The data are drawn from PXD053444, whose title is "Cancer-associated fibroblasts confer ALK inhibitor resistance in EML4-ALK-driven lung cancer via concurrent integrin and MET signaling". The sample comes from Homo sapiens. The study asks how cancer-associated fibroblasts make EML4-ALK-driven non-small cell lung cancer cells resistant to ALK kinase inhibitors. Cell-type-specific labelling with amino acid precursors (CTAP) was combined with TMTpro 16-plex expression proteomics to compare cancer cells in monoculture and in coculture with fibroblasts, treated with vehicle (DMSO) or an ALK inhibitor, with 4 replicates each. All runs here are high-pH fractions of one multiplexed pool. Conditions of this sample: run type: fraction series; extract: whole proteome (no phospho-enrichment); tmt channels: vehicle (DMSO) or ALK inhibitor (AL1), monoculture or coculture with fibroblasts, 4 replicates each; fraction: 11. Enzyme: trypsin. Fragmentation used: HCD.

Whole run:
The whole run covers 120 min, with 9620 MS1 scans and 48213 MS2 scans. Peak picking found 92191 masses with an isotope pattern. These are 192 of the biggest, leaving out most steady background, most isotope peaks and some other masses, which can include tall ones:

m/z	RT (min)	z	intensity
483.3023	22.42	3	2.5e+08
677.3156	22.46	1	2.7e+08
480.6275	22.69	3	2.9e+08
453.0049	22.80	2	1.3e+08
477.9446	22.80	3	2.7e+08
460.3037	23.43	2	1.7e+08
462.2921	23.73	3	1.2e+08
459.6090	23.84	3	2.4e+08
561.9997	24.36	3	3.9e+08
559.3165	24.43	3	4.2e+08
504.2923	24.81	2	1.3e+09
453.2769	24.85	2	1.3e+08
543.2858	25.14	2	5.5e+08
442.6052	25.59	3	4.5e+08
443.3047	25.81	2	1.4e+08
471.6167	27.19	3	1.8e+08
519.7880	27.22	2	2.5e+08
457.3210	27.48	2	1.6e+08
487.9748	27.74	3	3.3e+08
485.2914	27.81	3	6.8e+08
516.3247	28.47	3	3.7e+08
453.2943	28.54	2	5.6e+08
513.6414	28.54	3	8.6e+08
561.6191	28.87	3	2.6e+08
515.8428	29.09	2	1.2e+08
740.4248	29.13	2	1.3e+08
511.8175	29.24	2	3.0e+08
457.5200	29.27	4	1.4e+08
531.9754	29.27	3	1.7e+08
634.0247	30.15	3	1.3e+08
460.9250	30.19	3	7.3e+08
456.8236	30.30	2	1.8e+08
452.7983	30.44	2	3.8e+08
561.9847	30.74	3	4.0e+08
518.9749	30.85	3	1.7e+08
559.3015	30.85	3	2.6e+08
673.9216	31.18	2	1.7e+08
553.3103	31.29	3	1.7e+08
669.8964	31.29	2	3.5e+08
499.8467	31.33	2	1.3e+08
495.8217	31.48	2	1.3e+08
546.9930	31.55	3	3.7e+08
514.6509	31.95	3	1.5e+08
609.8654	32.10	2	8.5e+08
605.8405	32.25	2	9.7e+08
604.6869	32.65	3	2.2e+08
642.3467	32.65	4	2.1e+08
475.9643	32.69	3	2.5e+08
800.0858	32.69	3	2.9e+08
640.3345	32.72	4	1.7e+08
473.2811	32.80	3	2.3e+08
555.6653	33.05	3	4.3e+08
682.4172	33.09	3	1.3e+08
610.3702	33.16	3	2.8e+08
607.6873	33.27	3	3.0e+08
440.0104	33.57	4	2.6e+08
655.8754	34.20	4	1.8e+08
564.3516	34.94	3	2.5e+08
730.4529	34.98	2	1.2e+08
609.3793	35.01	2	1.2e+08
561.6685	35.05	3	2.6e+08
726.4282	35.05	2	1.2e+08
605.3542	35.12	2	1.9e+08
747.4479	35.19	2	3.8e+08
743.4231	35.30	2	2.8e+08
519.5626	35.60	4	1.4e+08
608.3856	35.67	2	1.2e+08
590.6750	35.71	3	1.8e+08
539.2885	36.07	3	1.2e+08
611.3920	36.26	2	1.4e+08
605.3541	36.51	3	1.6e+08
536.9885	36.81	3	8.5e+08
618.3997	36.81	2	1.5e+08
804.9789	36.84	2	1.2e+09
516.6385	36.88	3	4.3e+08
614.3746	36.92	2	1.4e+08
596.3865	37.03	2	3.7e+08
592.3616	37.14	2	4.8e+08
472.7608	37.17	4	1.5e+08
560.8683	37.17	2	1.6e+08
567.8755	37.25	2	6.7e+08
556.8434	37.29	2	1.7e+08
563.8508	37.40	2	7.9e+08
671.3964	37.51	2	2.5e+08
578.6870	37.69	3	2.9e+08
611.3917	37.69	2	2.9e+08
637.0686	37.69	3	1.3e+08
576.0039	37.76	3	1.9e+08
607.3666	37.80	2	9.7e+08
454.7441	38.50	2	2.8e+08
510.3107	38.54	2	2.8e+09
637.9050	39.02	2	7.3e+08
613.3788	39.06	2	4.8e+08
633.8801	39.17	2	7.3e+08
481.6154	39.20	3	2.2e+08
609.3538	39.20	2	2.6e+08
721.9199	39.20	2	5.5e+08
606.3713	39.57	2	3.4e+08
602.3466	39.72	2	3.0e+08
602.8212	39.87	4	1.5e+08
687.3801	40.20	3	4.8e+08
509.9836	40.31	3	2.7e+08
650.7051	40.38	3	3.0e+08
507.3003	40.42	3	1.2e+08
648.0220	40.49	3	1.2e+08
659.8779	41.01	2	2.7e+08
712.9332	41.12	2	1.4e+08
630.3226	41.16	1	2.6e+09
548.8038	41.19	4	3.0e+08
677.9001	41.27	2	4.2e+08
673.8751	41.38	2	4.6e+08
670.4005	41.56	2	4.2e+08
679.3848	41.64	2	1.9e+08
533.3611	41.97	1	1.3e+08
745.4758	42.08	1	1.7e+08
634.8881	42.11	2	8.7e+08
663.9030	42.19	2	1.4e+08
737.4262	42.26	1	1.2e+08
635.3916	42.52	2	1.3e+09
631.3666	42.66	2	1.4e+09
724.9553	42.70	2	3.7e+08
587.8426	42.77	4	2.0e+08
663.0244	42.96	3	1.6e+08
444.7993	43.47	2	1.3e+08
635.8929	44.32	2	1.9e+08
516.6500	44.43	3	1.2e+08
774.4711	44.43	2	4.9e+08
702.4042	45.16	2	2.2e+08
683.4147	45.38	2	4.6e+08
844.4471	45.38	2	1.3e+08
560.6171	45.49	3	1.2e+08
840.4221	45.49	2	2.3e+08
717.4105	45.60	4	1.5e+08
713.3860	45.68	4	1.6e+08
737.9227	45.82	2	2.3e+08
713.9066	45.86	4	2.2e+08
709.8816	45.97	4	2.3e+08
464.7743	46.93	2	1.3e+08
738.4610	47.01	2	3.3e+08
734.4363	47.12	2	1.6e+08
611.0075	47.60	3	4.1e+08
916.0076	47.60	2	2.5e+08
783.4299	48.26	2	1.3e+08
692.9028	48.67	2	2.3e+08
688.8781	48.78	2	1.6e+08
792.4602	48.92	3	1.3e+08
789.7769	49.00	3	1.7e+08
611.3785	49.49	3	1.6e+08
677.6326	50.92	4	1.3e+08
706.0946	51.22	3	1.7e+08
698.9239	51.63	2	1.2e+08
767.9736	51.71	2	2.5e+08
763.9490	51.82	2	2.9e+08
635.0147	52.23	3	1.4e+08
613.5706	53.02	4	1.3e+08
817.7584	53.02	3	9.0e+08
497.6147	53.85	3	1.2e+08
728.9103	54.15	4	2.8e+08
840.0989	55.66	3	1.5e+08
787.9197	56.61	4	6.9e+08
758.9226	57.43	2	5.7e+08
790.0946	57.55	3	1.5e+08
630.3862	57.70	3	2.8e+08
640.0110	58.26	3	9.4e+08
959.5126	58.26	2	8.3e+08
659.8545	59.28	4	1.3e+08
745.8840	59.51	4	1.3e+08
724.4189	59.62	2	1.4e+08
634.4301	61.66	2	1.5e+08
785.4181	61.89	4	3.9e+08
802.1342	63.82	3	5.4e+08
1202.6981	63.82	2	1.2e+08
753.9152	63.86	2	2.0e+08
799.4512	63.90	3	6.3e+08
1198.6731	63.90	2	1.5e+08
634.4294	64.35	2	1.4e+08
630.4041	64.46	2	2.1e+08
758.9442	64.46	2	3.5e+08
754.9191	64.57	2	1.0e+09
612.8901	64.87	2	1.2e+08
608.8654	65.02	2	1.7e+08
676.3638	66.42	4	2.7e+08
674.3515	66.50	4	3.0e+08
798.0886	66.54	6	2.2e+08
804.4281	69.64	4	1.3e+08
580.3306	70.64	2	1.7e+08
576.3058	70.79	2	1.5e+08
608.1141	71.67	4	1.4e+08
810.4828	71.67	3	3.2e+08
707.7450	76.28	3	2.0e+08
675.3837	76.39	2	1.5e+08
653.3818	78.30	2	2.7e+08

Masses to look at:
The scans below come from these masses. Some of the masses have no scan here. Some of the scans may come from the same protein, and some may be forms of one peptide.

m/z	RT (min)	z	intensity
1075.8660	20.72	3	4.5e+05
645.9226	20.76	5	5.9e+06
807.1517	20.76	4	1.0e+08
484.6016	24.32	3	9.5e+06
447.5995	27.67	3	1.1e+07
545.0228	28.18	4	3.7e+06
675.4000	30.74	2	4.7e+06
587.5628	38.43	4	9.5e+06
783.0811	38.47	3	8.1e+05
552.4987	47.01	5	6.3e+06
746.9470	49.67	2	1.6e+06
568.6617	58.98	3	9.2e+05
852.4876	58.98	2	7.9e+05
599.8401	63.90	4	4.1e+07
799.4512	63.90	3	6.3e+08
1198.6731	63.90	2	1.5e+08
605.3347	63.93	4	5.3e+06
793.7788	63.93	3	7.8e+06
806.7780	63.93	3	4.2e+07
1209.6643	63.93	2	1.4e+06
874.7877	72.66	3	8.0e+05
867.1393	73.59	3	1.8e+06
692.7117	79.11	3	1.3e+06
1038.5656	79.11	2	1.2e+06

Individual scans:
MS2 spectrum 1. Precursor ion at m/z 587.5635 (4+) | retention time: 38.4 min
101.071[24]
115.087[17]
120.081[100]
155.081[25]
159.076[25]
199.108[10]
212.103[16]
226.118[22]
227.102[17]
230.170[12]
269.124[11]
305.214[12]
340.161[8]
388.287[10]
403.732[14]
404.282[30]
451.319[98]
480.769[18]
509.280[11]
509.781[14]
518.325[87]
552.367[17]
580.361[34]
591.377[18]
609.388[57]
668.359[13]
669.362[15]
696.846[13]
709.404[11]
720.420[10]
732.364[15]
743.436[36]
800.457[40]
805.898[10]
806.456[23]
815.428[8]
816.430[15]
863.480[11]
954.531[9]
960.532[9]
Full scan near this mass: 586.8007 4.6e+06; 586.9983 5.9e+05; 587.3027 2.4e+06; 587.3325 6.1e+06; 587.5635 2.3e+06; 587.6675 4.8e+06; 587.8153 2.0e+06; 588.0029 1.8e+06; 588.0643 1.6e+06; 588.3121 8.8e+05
Fragment matches: 101.071 -> immonium Q, 120.081 -> immonium F, 305.214 -> whole tag, 451.319 -> y1, 552.367 -> y2, 591.377 -> y3-18, 609.388 -> y3, 696.846 -> b8^2, 720.420 -> y4-17, 732.364 -> b9^2, 805.898 -> b10^2
Top candidate: [TMTpro]-RRLDEC[Carbamidomethyl]EEAFQGTK[TMTpro]
Probability correct: 90%
From: Proteasome activator complex subunit 3 (PSME3, P61289)

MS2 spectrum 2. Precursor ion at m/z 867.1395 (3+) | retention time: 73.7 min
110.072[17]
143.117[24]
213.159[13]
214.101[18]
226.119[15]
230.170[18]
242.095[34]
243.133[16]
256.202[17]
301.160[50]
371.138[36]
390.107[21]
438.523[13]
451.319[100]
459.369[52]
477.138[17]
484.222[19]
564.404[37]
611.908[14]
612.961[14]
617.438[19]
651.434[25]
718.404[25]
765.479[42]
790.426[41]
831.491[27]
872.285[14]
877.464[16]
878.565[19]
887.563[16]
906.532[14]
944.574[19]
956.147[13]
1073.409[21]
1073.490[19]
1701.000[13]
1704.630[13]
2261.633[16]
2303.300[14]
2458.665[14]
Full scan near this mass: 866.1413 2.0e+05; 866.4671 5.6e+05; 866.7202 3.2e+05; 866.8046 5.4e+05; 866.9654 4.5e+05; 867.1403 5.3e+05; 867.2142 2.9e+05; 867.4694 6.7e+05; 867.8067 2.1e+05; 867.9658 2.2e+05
Fragment matches: 390.107 -> int(C[Carbamidomethyl]DN), 451.319 -> y1, 477.138 -> int(SC[Carbamidomethyl]DN), 564.404 -> y2, 651.434 -> y3, 765.479 -> y4, 790.426 -> b4, 877.464 -> b5, 878.565 -> y5
Top candidate: [TMTpro]-EENISC[Carbamidomethyl]DNLVLEINSLK[TMTpro] selected as M+1
Probability correct: 90%
From: Translation initiation factor eIF2B subunit epsilon (EIF2B5, Q13144)

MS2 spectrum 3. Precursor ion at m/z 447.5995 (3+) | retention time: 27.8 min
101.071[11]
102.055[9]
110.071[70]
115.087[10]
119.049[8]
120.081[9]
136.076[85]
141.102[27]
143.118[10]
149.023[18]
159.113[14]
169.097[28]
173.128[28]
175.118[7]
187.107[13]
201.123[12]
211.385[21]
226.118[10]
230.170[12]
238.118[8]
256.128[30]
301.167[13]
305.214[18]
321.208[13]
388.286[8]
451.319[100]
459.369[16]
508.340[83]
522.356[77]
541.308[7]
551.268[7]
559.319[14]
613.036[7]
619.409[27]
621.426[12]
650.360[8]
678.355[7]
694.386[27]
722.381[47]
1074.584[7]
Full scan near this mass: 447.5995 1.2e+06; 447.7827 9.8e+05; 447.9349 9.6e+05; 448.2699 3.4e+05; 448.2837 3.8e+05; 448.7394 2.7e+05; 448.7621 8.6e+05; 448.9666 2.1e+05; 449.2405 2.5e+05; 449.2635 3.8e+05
Fragment matches: 136.076 -> immonium Y, 305.214 -> whole tag, 451.319 -> y1, 522.356 -> y2, 541.308 -> b5-18, 559.319 -> b5, 619.409 -> y3, 694.386 -> a6, 722.381 -> b6
Top candidate: TTRVTYPAK[TMTpro]
Probability correct: 99%
From: Dolichyl-diphosphooligosaccharide--protein glycosyltransferase subunit 2 (RPN2, P04844)

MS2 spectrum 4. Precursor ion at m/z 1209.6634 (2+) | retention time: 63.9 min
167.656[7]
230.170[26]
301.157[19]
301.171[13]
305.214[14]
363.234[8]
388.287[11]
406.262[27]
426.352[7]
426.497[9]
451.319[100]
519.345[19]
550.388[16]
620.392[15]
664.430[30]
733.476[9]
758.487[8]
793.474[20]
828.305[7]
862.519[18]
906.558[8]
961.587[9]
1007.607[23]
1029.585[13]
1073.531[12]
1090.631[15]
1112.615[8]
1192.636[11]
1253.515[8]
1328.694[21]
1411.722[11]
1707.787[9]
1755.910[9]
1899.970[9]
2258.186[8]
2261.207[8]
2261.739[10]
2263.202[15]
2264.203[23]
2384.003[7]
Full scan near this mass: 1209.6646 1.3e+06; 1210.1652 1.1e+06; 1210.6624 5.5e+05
Fragment matches: 305.214 -> whole tag, 406.262 -> b1, 451.319 -> y1, 519.345 -> b2, 550.388 -> y2, 620.392 -> b3, 664.430 -> y3, 733.476 -> b4, 793.474 -> y4, 862.519 -> b5, 906.558 -> y5, 961.587 -> b6, 1007.607 -> y6, 1090.631 -> b7, 1328.694 -> y9, 1411.722 -> b10, 1899.970 -> y14
Top candidate: [TMTpro]-TITLEVEPSDTIENVK[TMTpro] with a sodium ion in place of a proton (+21.982 Da); the site is not settled
Probability correct: 90%
From: Ubiquitin-ribosomal protein eL40 fusion protein (UBA52, P62987) (or a close relative)

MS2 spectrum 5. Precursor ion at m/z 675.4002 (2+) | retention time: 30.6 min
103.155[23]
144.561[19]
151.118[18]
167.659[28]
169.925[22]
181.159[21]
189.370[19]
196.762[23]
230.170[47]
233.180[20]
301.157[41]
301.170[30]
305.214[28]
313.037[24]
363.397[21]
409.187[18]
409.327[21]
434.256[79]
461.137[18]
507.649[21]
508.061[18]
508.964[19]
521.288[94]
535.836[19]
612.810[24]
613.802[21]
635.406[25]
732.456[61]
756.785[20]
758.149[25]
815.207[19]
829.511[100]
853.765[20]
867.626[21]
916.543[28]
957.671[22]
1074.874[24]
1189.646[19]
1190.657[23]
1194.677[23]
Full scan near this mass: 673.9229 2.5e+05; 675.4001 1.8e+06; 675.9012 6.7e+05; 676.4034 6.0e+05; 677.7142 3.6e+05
Fragment matches: 305.214 -> whole tag, 434.256 -> b1, 521.288 -> b2, 635.406 -> y3, 732.456 -> y4, 829.511 -> y5, 916.543 -> y6
Top candidate: [TMTpro]-ESPPPSK[TMTpro]
Probability correct: 90%
From: Leupaxin (LPXN, O60711)

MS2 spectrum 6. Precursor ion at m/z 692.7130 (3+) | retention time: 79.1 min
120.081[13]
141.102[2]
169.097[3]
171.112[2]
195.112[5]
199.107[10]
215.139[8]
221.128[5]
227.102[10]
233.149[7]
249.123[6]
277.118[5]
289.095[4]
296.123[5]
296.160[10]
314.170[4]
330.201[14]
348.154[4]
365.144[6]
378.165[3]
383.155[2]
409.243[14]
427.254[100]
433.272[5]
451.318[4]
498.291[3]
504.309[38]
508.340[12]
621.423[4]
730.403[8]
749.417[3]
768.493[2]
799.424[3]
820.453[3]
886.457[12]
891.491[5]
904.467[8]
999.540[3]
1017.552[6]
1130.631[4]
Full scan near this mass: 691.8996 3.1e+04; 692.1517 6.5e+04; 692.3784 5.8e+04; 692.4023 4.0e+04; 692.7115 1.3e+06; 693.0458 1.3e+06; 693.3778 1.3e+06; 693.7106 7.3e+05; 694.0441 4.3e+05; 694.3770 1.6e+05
Fragment matches: 120.081 -> immonium F, 141.102 -> int(AP-28), 169.097 -> int(AP), 171.112 -> int(PT-28), 195.112 -> int(PP), 199.107 -> int(PT), 215.139 -> y2-18, 221.128 -> int(TF-28), 227.102 -> int(PE), 233.149 -> y2, 249.123 -> int(TF), 277.118 -> int(FE), 296.160 -> int(PPT), 330.201 -> y3, 348.154 -> int(FEA), 378.165 -> int(TFE), 409.243 -> y4-18, 427.254 -> y4, 433.272 -> b2, 498.291 -> y5, 504.309 -> b3, 730.403 -> b5, 799.424 -> b6-18, 886.457 -> b7-18, 904.467 -> b7, 999.540 -> b8-18, 1017.552 -> b8, 1130.631 -> b9
Top candidate: [TMTpro]-GAAPESSLITFEAAPPTL
Probability correct: 99%
From: Transmembrane protein 115 (TMEM115, Q12893)
Probable second peptide in the scan: [TMTpro]-EMLAAAC[Carbamidomethyl]QMFLGK[TMTpro] (3+, m/z 693.38): 451.318 -> y1, 508.340 -> y2, 621.423 -> y3, 749.417 -> b4, 768.493 -> y4, 820.453 -> b5, 891.491 -> b6

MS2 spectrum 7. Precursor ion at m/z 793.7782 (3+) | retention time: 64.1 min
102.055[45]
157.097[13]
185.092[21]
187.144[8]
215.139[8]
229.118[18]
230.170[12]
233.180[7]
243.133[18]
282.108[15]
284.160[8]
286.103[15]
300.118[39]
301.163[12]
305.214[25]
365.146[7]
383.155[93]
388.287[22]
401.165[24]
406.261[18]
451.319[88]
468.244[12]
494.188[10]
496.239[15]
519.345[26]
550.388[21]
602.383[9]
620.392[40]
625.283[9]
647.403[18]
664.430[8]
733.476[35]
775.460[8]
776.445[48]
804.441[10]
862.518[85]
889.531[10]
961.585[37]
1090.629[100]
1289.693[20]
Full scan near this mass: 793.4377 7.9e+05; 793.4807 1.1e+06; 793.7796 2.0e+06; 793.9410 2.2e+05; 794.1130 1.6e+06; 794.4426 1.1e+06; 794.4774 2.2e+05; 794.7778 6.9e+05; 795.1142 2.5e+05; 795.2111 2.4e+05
Relative to scan 4, the neutral mass is about 39.00 Da lighter. The peaks in common include scan 4's b2, b3, b4, b5, b6, b7, y1 and y2. Moved by the same mass: that scan's y9 to 1289.693.
Fragment matches: 102.055 -> immonium E, 157.097 -> int(PS-28), 185.092 -> int(PS), 187.144 -> int(IT-28), 215.139 -> int(IT), 229.118 -> int(EV), 243.133 -> int(LE), 282.108 -> int(PSD-18), 300.118 -> int(PSD), 305.214 -> whole tag, 401.165 -> int(PSDT), 406.261 -> b1, 451.319 -> y1, 519.345 -> b2, 550.388 -> y2, 602.383 -> b3-18, 620.392 -> b3, 647.403 -> y3, 733.476 -> b4, 776.445 -> y4, 862.518 -> b5, 889.531 -> y5, 961.585 -> b6, 1090.629 -> b7, 1289.693 -> y9
Top candidate: [TMTpro]-TITLEVEPSDTIEN[Ammonia-loss]VK[TMTpro]
Probability correct: 70%
From: Ubiquitin-ribosomal protein eL40 fusion protein (UBA52, P62987) (or a close relative), if the peptide is right

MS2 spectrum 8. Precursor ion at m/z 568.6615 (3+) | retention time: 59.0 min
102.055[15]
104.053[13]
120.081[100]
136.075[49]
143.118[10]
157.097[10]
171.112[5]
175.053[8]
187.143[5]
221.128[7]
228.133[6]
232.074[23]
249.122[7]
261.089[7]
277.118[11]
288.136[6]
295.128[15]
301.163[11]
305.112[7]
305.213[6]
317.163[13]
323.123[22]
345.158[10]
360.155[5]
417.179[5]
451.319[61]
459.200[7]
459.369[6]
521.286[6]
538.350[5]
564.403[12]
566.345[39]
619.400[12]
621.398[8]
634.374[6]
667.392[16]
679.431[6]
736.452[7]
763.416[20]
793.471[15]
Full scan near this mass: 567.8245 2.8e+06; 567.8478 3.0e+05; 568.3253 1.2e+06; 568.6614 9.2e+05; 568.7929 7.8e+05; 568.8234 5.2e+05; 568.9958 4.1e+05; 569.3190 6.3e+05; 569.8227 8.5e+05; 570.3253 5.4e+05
Fragment matches: 102.055 -> immonium E, 120.081 -> immonium F, 305.213 -> whole tag, 451.319 -> y1, 521.286 -> b2, 564.403 -> y2, 634.374 -> b3, 763.416 -> b4
Top candidate: [TMTpro]-SELEFETLK[TMTpro]
Probability correct: 98%
From: WD repeat-containing protein 44 (WDR44, Q5JSH3)

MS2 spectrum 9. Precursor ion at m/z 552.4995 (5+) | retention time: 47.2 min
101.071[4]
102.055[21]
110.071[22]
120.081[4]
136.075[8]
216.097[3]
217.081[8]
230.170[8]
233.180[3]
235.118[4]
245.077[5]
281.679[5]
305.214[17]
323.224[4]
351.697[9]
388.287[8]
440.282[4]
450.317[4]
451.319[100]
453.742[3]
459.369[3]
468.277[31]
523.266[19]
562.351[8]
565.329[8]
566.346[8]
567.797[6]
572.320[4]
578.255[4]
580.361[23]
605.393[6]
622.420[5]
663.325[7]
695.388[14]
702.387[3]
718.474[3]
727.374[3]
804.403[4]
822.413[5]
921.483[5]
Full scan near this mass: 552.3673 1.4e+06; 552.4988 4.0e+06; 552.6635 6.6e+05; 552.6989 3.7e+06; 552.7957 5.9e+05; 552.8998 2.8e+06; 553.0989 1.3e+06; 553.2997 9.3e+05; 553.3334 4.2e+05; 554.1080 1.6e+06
Fragment matches: 102.055 -> immonium E, 110.071 -> immonium H, 136.075 -> immonium Y, 217.081 -> int(ED-28), 235.118 -> int(PH), 245.077 -> int(ED), 281.679 -> y2-18^2, 305.214 -> whole tag, 351.697 -> b3^2, 440.282 -> a1, 451.319 -> y1, 468.277 -> b1, 523.266 -> b6^2, 562.351 -> y2-18, 565.329 -> b2, 578.255 -> int(PHVED), 580.361 -> y2, 695.388 -> y3, 702.387 -> b3
Top candidate: [TMTpro]-YPHVEDYRRTVTEIDEK[TMTpro]
Probability correct: 90%
From: Proteasome activator complex subunit 3 (PSME3, P61289)

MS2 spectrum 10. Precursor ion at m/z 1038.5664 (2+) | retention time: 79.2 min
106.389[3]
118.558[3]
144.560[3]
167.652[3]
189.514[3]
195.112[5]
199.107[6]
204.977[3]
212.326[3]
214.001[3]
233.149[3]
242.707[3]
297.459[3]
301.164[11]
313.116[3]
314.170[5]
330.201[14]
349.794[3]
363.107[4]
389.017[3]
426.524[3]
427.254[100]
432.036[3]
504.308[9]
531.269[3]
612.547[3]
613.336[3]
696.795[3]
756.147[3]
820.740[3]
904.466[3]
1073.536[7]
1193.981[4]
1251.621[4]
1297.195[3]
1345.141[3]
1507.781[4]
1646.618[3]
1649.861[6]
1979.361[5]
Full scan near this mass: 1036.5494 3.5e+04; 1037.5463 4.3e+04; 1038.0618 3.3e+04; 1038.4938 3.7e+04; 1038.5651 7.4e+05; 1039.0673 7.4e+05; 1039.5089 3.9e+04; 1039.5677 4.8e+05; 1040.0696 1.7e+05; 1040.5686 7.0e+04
Same neutral mass as scan 6, at another charge and at about the same time. Shared peaks include that scan's b3, b7, y2, y3 and y4.
Fragment matches: 195.112 -> int(PP), 199.107 -> int(PT), 233.149 -> y2, 330.201 -> y3, 427.254 -> y4, 504.308 -> b3, 904.466 -> b7, 1507.781 -> b12, 1649.861 -> b14
Top candidate: [TMTpro]-GAAPESSLITFEAAPPTL
Probability correct: 90%
From: Transmembrane protein 115 (TMEM115, Q12893)

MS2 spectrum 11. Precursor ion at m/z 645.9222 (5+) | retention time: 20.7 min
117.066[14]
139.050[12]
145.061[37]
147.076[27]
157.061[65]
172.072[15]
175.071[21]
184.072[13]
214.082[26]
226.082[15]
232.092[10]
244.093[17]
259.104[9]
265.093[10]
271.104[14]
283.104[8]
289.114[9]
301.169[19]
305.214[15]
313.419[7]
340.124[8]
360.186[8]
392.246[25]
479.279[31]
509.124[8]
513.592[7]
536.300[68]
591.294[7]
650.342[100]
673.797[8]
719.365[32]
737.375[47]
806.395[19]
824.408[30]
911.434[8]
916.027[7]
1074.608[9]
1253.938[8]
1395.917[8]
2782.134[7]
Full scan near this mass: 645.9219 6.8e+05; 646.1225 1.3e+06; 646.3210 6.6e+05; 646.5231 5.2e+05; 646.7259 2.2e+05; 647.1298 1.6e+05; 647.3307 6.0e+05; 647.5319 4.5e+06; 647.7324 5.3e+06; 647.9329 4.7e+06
Fragment matches: 117.066 -> int(SG-28), 145.061 -> int(SG), 147.076 -> int(SS-28), 157.061 -> int(SS-18), 172.072 -> int(GN), 175.071 -> int(SS), 214.082 -> int(SSG-18), 232.092 -> int(SSG), 259.104 -> int(SGN), 271.104 -> int(NSS-18), 289.114 -> int(NSS), 305.214 -> whole tag, 392.246 -> b1, 479.279 -> b2, 536.300 -> b3, 650.342 -> b4, 719.365 -> b5-18, 737.375 -> b5, 806.395 -> b6-18, 824.408 -> b6, 911.434 -> b7
Top candidate: [TMTpro]-SSGNSSSSGSGSGSTSAGSSSPGARRETK[TMTpro]
Probability correct: 90%
From: Aspartyl/asparaginyl beta-hydroxylase (ASPH, Q12797)

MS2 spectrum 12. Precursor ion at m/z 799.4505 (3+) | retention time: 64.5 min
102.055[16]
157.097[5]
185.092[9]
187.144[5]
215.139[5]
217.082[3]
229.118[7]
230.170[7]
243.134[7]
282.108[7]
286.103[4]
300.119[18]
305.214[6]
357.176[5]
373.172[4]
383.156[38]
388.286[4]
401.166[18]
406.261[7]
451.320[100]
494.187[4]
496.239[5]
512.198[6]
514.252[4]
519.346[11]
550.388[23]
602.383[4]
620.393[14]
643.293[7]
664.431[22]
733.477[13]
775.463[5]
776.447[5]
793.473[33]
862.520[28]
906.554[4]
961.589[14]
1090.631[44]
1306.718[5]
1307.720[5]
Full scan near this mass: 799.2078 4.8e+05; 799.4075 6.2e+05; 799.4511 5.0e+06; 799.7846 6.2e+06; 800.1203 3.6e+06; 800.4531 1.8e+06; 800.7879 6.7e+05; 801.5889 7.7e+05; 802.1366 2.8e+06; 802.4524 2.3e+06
Relative to scan 4, the neutral mass is about 21.98 Da lighter. Recurring here: that scan's b5, b6, b7, y1, y2, y3, y4 and y5. Moved by the same mass: scan 4's y9 to 1306.718.
Fragment matches: 102.055 -> immonium E, 157.097 -> int(PS-28), 185.092 -> int(PS), 187.144 -> int(IT-28), 215.139 -> int(IT), 217.082 -> int(DT), 229.118 -> int(EV), 243.134 -> int(LE), 282.108 -> int(PSD-18), 300.119 -> int(PSD), 305.214 -> whole tag, 357.176 -> int(IEN), 401.166 -> int(PSDT), 406.261 -> b1, 451.320 -> y1, 514.252 -> int(PSDTI), 519.346 -> b2, 550.388 -> y2, 602.383 -> b3-18, 620.393 -> b3, 643.293 -> int(PSDTIE), 664.431 -> y3, 733.477 -> b4, 775.463 -> y4-18, 776.447 -> y4-17, 793.473 -> y4, 862.520 -> b5, 906.554 -> y5, 961.589 -> b6, 1090.631 -> b7, 1306.718 -> y9, 1307.720 -> y9 isotope
Top candidate: [TMTpro]-TITLEVEPSDTIENVK[TMTpro]
Probability correct: 99%
From: Ubiquitin-ribosomal protein eL40 fusion protein (UBA52, P62987) (or a close relative)

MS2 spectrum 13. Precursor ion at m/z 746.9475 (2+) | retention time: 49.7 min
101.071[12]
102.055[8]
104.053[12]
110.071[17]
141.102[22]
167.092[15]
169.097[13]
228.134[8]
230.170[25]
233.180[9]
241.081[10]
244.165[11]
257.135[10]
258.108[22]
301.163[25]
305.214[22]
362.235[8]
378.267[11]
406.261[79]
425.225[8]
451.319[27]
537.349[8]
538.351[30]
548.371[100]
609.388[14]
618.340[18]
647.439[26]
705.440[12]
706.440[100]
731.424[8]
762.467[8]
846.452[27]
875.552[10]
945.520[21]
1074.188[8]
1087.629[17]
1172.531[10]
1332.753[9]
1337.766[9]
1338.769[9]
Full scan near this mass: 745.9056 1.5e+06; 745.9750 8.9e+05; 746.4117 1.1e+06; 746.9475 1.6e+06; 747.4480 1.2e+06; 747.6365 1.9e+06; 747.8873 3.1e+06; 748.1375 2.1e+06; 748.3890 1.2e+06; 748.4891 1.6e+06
Fragment matches: 305.214 -> whole tag, 378.267 -> a1, 406.261 -> b1, 451.319 -> y1, 548.371 -> y2, 618.340 -> b3, 647.439 -> y3, 731.424 -> b4, 762.467 -> y4, 846.452 -> b5, 875.552 -> y5, 945.520 -> b6, 1087.629 -> y7
Top candidate: [TMTpro]-TPDIDVPK[TMTpro]
Probability correct: 99%
From: WD repeat-containing protein 44 (WDR44, Q5JSH3)

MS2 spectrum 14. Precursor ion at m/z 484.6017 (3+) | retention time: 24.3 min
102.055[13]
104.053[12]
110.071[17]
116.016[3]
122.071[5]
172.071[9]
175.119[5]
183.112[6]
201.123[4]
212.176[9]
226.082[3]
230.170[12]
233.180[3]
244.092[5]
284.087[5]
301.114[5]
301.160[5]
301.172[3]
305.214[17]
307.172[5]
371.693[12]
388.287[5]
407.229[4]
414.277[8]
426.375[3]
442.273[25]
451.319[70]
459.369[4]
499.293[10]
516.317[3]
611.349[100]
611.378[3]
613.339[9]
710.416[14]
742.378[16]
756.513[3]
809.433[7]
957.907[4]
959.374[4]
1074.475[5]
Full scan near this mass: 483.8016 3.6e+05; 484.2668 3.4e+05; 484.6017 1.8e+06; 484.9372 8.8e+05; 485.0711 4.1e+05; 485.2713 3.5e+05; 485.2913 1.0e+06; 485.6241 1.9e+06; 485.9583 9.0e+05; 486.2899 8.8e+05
Fragment matches: 102.055 -> immonium E, 110.071 -> immonium H, 172.071 -> int(GN), 226.082 -> int(NE-18), 244.092 -> int(NE), 301.114 -> int(GNE), 305.214 -> whole tag, 307.172 -> b3^2, 371.693 -> b4^2, 414.277 -> a1, 442.273 -> b1, 451.319 -> y1, 499.293 -> b2, 611.349 -> y2, 613.339 -> b3, 710.416 -> y3, 742.378 -> b4
Top candidate: [TMTpro]-HGNEVC[Carbamidomethyl]K[TMTpro]
Probability correct: 99%
From: Arf-GAP domain and FG repeat-containing protein 1 (AGFG1, P52594)

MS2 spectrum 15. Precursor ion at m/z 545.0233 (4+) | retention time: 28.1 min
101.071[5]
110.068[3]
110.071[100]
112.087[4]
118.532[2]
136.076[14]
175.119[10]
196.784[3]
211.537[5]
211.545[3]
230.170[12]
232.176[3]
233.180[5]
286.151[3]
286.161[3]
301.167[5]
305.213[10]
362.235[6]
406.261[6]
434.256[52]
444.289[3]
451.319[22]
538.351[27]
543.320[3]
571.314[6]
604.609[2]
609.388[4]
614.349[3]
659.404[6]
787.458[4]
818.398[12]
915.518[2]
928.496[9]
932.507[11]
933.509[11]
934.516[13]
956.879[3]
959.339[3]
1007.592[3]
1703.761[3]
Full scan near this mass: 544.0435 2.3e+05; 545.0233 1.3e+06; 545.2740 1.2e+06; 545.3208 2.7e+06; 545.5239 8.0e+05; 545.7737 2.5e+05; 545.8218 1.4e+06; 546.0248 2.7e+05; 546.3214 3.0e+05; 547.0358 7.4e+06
Fragment matches: 110.071 -> immonium H, 112.087 -> immonium R-17, 136.076 -> immonium Y, 286.161 -> b2^2, 305.213 -> whole tag, 406.261 -> a1, 434.256 -> b1, 451.319 -> y1, 538.351 -> y2, 543.320 -> a2, 571.314 -> b2, 609.388 -> y3
Top candidate: [TMTpro]-EHSDYVRC[Carbamidomethyl]GC[Carbamidomethyl]ASK[TMTpro]
Probability correct: 75%
From: U3 small nucleolar RNA-associated protein 15 homolog (UTP15, Q8TED0), if the peptide is right

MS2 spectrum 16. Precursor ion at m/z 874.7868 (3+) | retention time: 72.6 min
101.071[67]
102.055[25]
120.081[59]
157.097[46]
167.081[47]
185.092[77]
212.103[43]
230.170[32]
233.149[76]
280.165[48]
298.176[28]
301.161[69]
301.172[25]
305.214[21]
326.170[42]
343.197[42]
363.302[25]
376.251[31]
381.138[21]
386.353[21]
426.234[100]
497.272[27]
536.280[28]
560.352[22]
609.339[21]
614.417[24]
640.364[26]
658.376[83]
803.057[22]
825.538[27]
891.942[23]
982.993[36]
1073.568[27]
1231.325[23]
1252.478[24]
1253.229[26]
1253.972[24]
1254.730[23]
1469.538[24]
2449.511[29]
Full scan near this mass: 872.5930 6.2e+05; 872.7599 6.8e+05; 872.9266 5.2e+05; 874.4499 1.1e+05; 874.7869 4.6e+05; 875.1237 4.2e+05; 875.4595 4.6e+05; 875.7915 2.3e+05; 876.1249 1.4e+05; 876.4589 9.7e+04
Fragment matches: 101.071 -> immonium Q, 102.055 -> immonium E, 120.081 -> immonium F, 233.149 -> y2, 280.165 -> int(PSL-18), 298.176 -> int(PSL), 305.214 -> whole tag, 343.197 -> y3-18, 376.251 -> b1, 426.234 -> int(PSLQ), 536.280 -> b2, 640.364 -> y6-18, 658.376 -> y6, 982.993 -> b14^2
Top candidate: [TMTpro]-AC[Carbamidomethyl]EQFLLDNRNDLAPSLQTL
Probability correct: 60%
From: Isoform 2 of Acyl-coenzyme A thioesterase 11 (ACOT11, Q8WXI4-2), if the peptide is right

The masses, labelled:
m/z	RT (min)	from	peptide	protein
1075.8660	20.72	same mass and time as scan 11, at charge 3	[TMTpro]-SSGNSSSSGSGSGSTSAGSSSPGARRETK[TMTpro]	ASPH
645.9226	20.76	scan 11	[TMTpro]-SSGNSSSSGSGSGSTSAGSSSPGARRETK[TMTpro]	ASPH
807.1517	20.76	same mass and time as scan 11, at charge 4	[TMTpro]-SSGNSSSSGSGSGSTSAGSSSPGARRETK[TMTpro]	ASPH
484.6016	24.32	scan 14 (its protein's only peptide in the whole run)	[TMTpro]-HGNEVC[Carbamidomethyl]K[TMTpro]	AGFG1 (rests on one peptide)
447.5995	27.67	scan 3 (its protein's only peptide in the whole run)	TTRVTYPAK[TMTpro]	RPN2 (rests on one peptide)
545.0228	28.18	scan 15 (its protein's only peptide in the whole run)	[TMTpro]-EHSDYVRC[Carbamidomethyl]GC[Carbamidomethyl]ASK[TMTpro] (uncertain)	UTP15, if the peptide is right (rests on one peptide)
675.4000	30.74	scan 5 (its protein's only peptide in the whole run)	[TMTpro]-ESPPPSK[TMTpro]	LPXN (rests on one peptide)
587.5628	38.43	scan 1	[TMTpro]-RRLDEC[Carbamidomethyl]EEAFQGTK[TMTpro]	PSME3
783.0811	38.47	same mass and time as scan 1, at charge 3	[TMTpro]-RRLDEC[Carbamidomethyl]EEAFQGTK[TMTpro]	PSME3
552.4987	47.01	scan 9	[TMTpro]-YPHVEDYRRTVTEIDEK[TMTpro]	PSME3
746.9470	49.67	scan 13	[TMTpro]-TPDIDVPK[TMTpro]	WDR44
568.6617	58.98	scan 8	[TMTpro]-SELEFETLK[TMTpro]	WDR44
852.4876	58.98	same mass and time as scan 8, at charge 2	[TMTpro]-SELEFETLK[TMTpro]	WDR44
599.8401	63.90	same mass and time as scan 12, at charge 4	[TMTpro]-TITLEVEPSDTIENVK[TMTpro]	UBA52 (or a close relative)
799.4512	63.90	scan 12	[TMTpro]-TITLEVEPSDTIENVK[TMTpro]	UBA52 (or a close relative)
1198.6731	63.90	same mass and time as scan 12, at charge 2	[TMTpro]-TITLEVEPSDTIENVK[TMTpro]	UBA52 (or a close relative)
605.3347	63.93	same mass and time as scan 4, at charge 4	[TMTpro]-TITLEVEPSDTIENVK[TMTpro], carrying a sodium ion in place of a proton (+21.982 Da) at an undetermined site	UBA52 (or a close relative)
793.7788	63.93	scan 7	[TMTpro]-TITLEVEPSDTIEN[Ammonia-loss]VK[TMTpro] (uncertain)	UBA52 (or a close relative), if the peptide is right
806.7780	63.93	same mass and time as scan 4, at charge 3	[TMTpro]-TITLEVEPSDTIENVK[TMTpro], carrying a sodium ion in place of a proton (+21.982 Da) at an undetermined site	UBA52 (or a close relative)
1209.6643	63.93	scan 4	[TMTpro]-TITLEVEPSDTIENVK[TMTpro] plus a sodium ion in place of a proton (+21.982 Da), site not determined	UBA52 (or a close relative)
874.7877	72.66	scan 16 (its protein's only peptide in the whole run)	[TMTpro]-AC[Carbamidomethyl]EQFLLDNRNDLAPSLQTL (uncertain)	ACOT11, if the peptide is right (rests on one peptide)
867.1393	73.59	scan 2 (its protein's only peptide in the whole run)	[TMTpro]-EENISC[Carbamidomethyl]DNLVLEINSLK[TMTpro] selected as M+1	EIF2B5 (rests on one peptide)
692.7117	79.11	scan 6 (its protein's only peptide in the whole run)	[TMTpro]-GAAPESSLITFEAAPPTL	TMEM115 (rests on one peptide)
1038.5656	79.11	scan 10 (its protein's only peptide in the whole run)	[TMTpro]-GAAPESSLITFEAAPPTL	TMEM115 (rests on one peptide)

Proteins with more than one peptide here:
- Scans 1 and 9: 2 peptides of Proteasome activator complex subunit 3 (PSME3, P61289). These scans cover residues 87-100 and 196-212 of its 254 residues.
- Scans 8 and 13: 2 peptides of WD repeat-containing protein 44 (WDR44, Q5JSH3). These scans cover residues 262-278 of its 913 residues.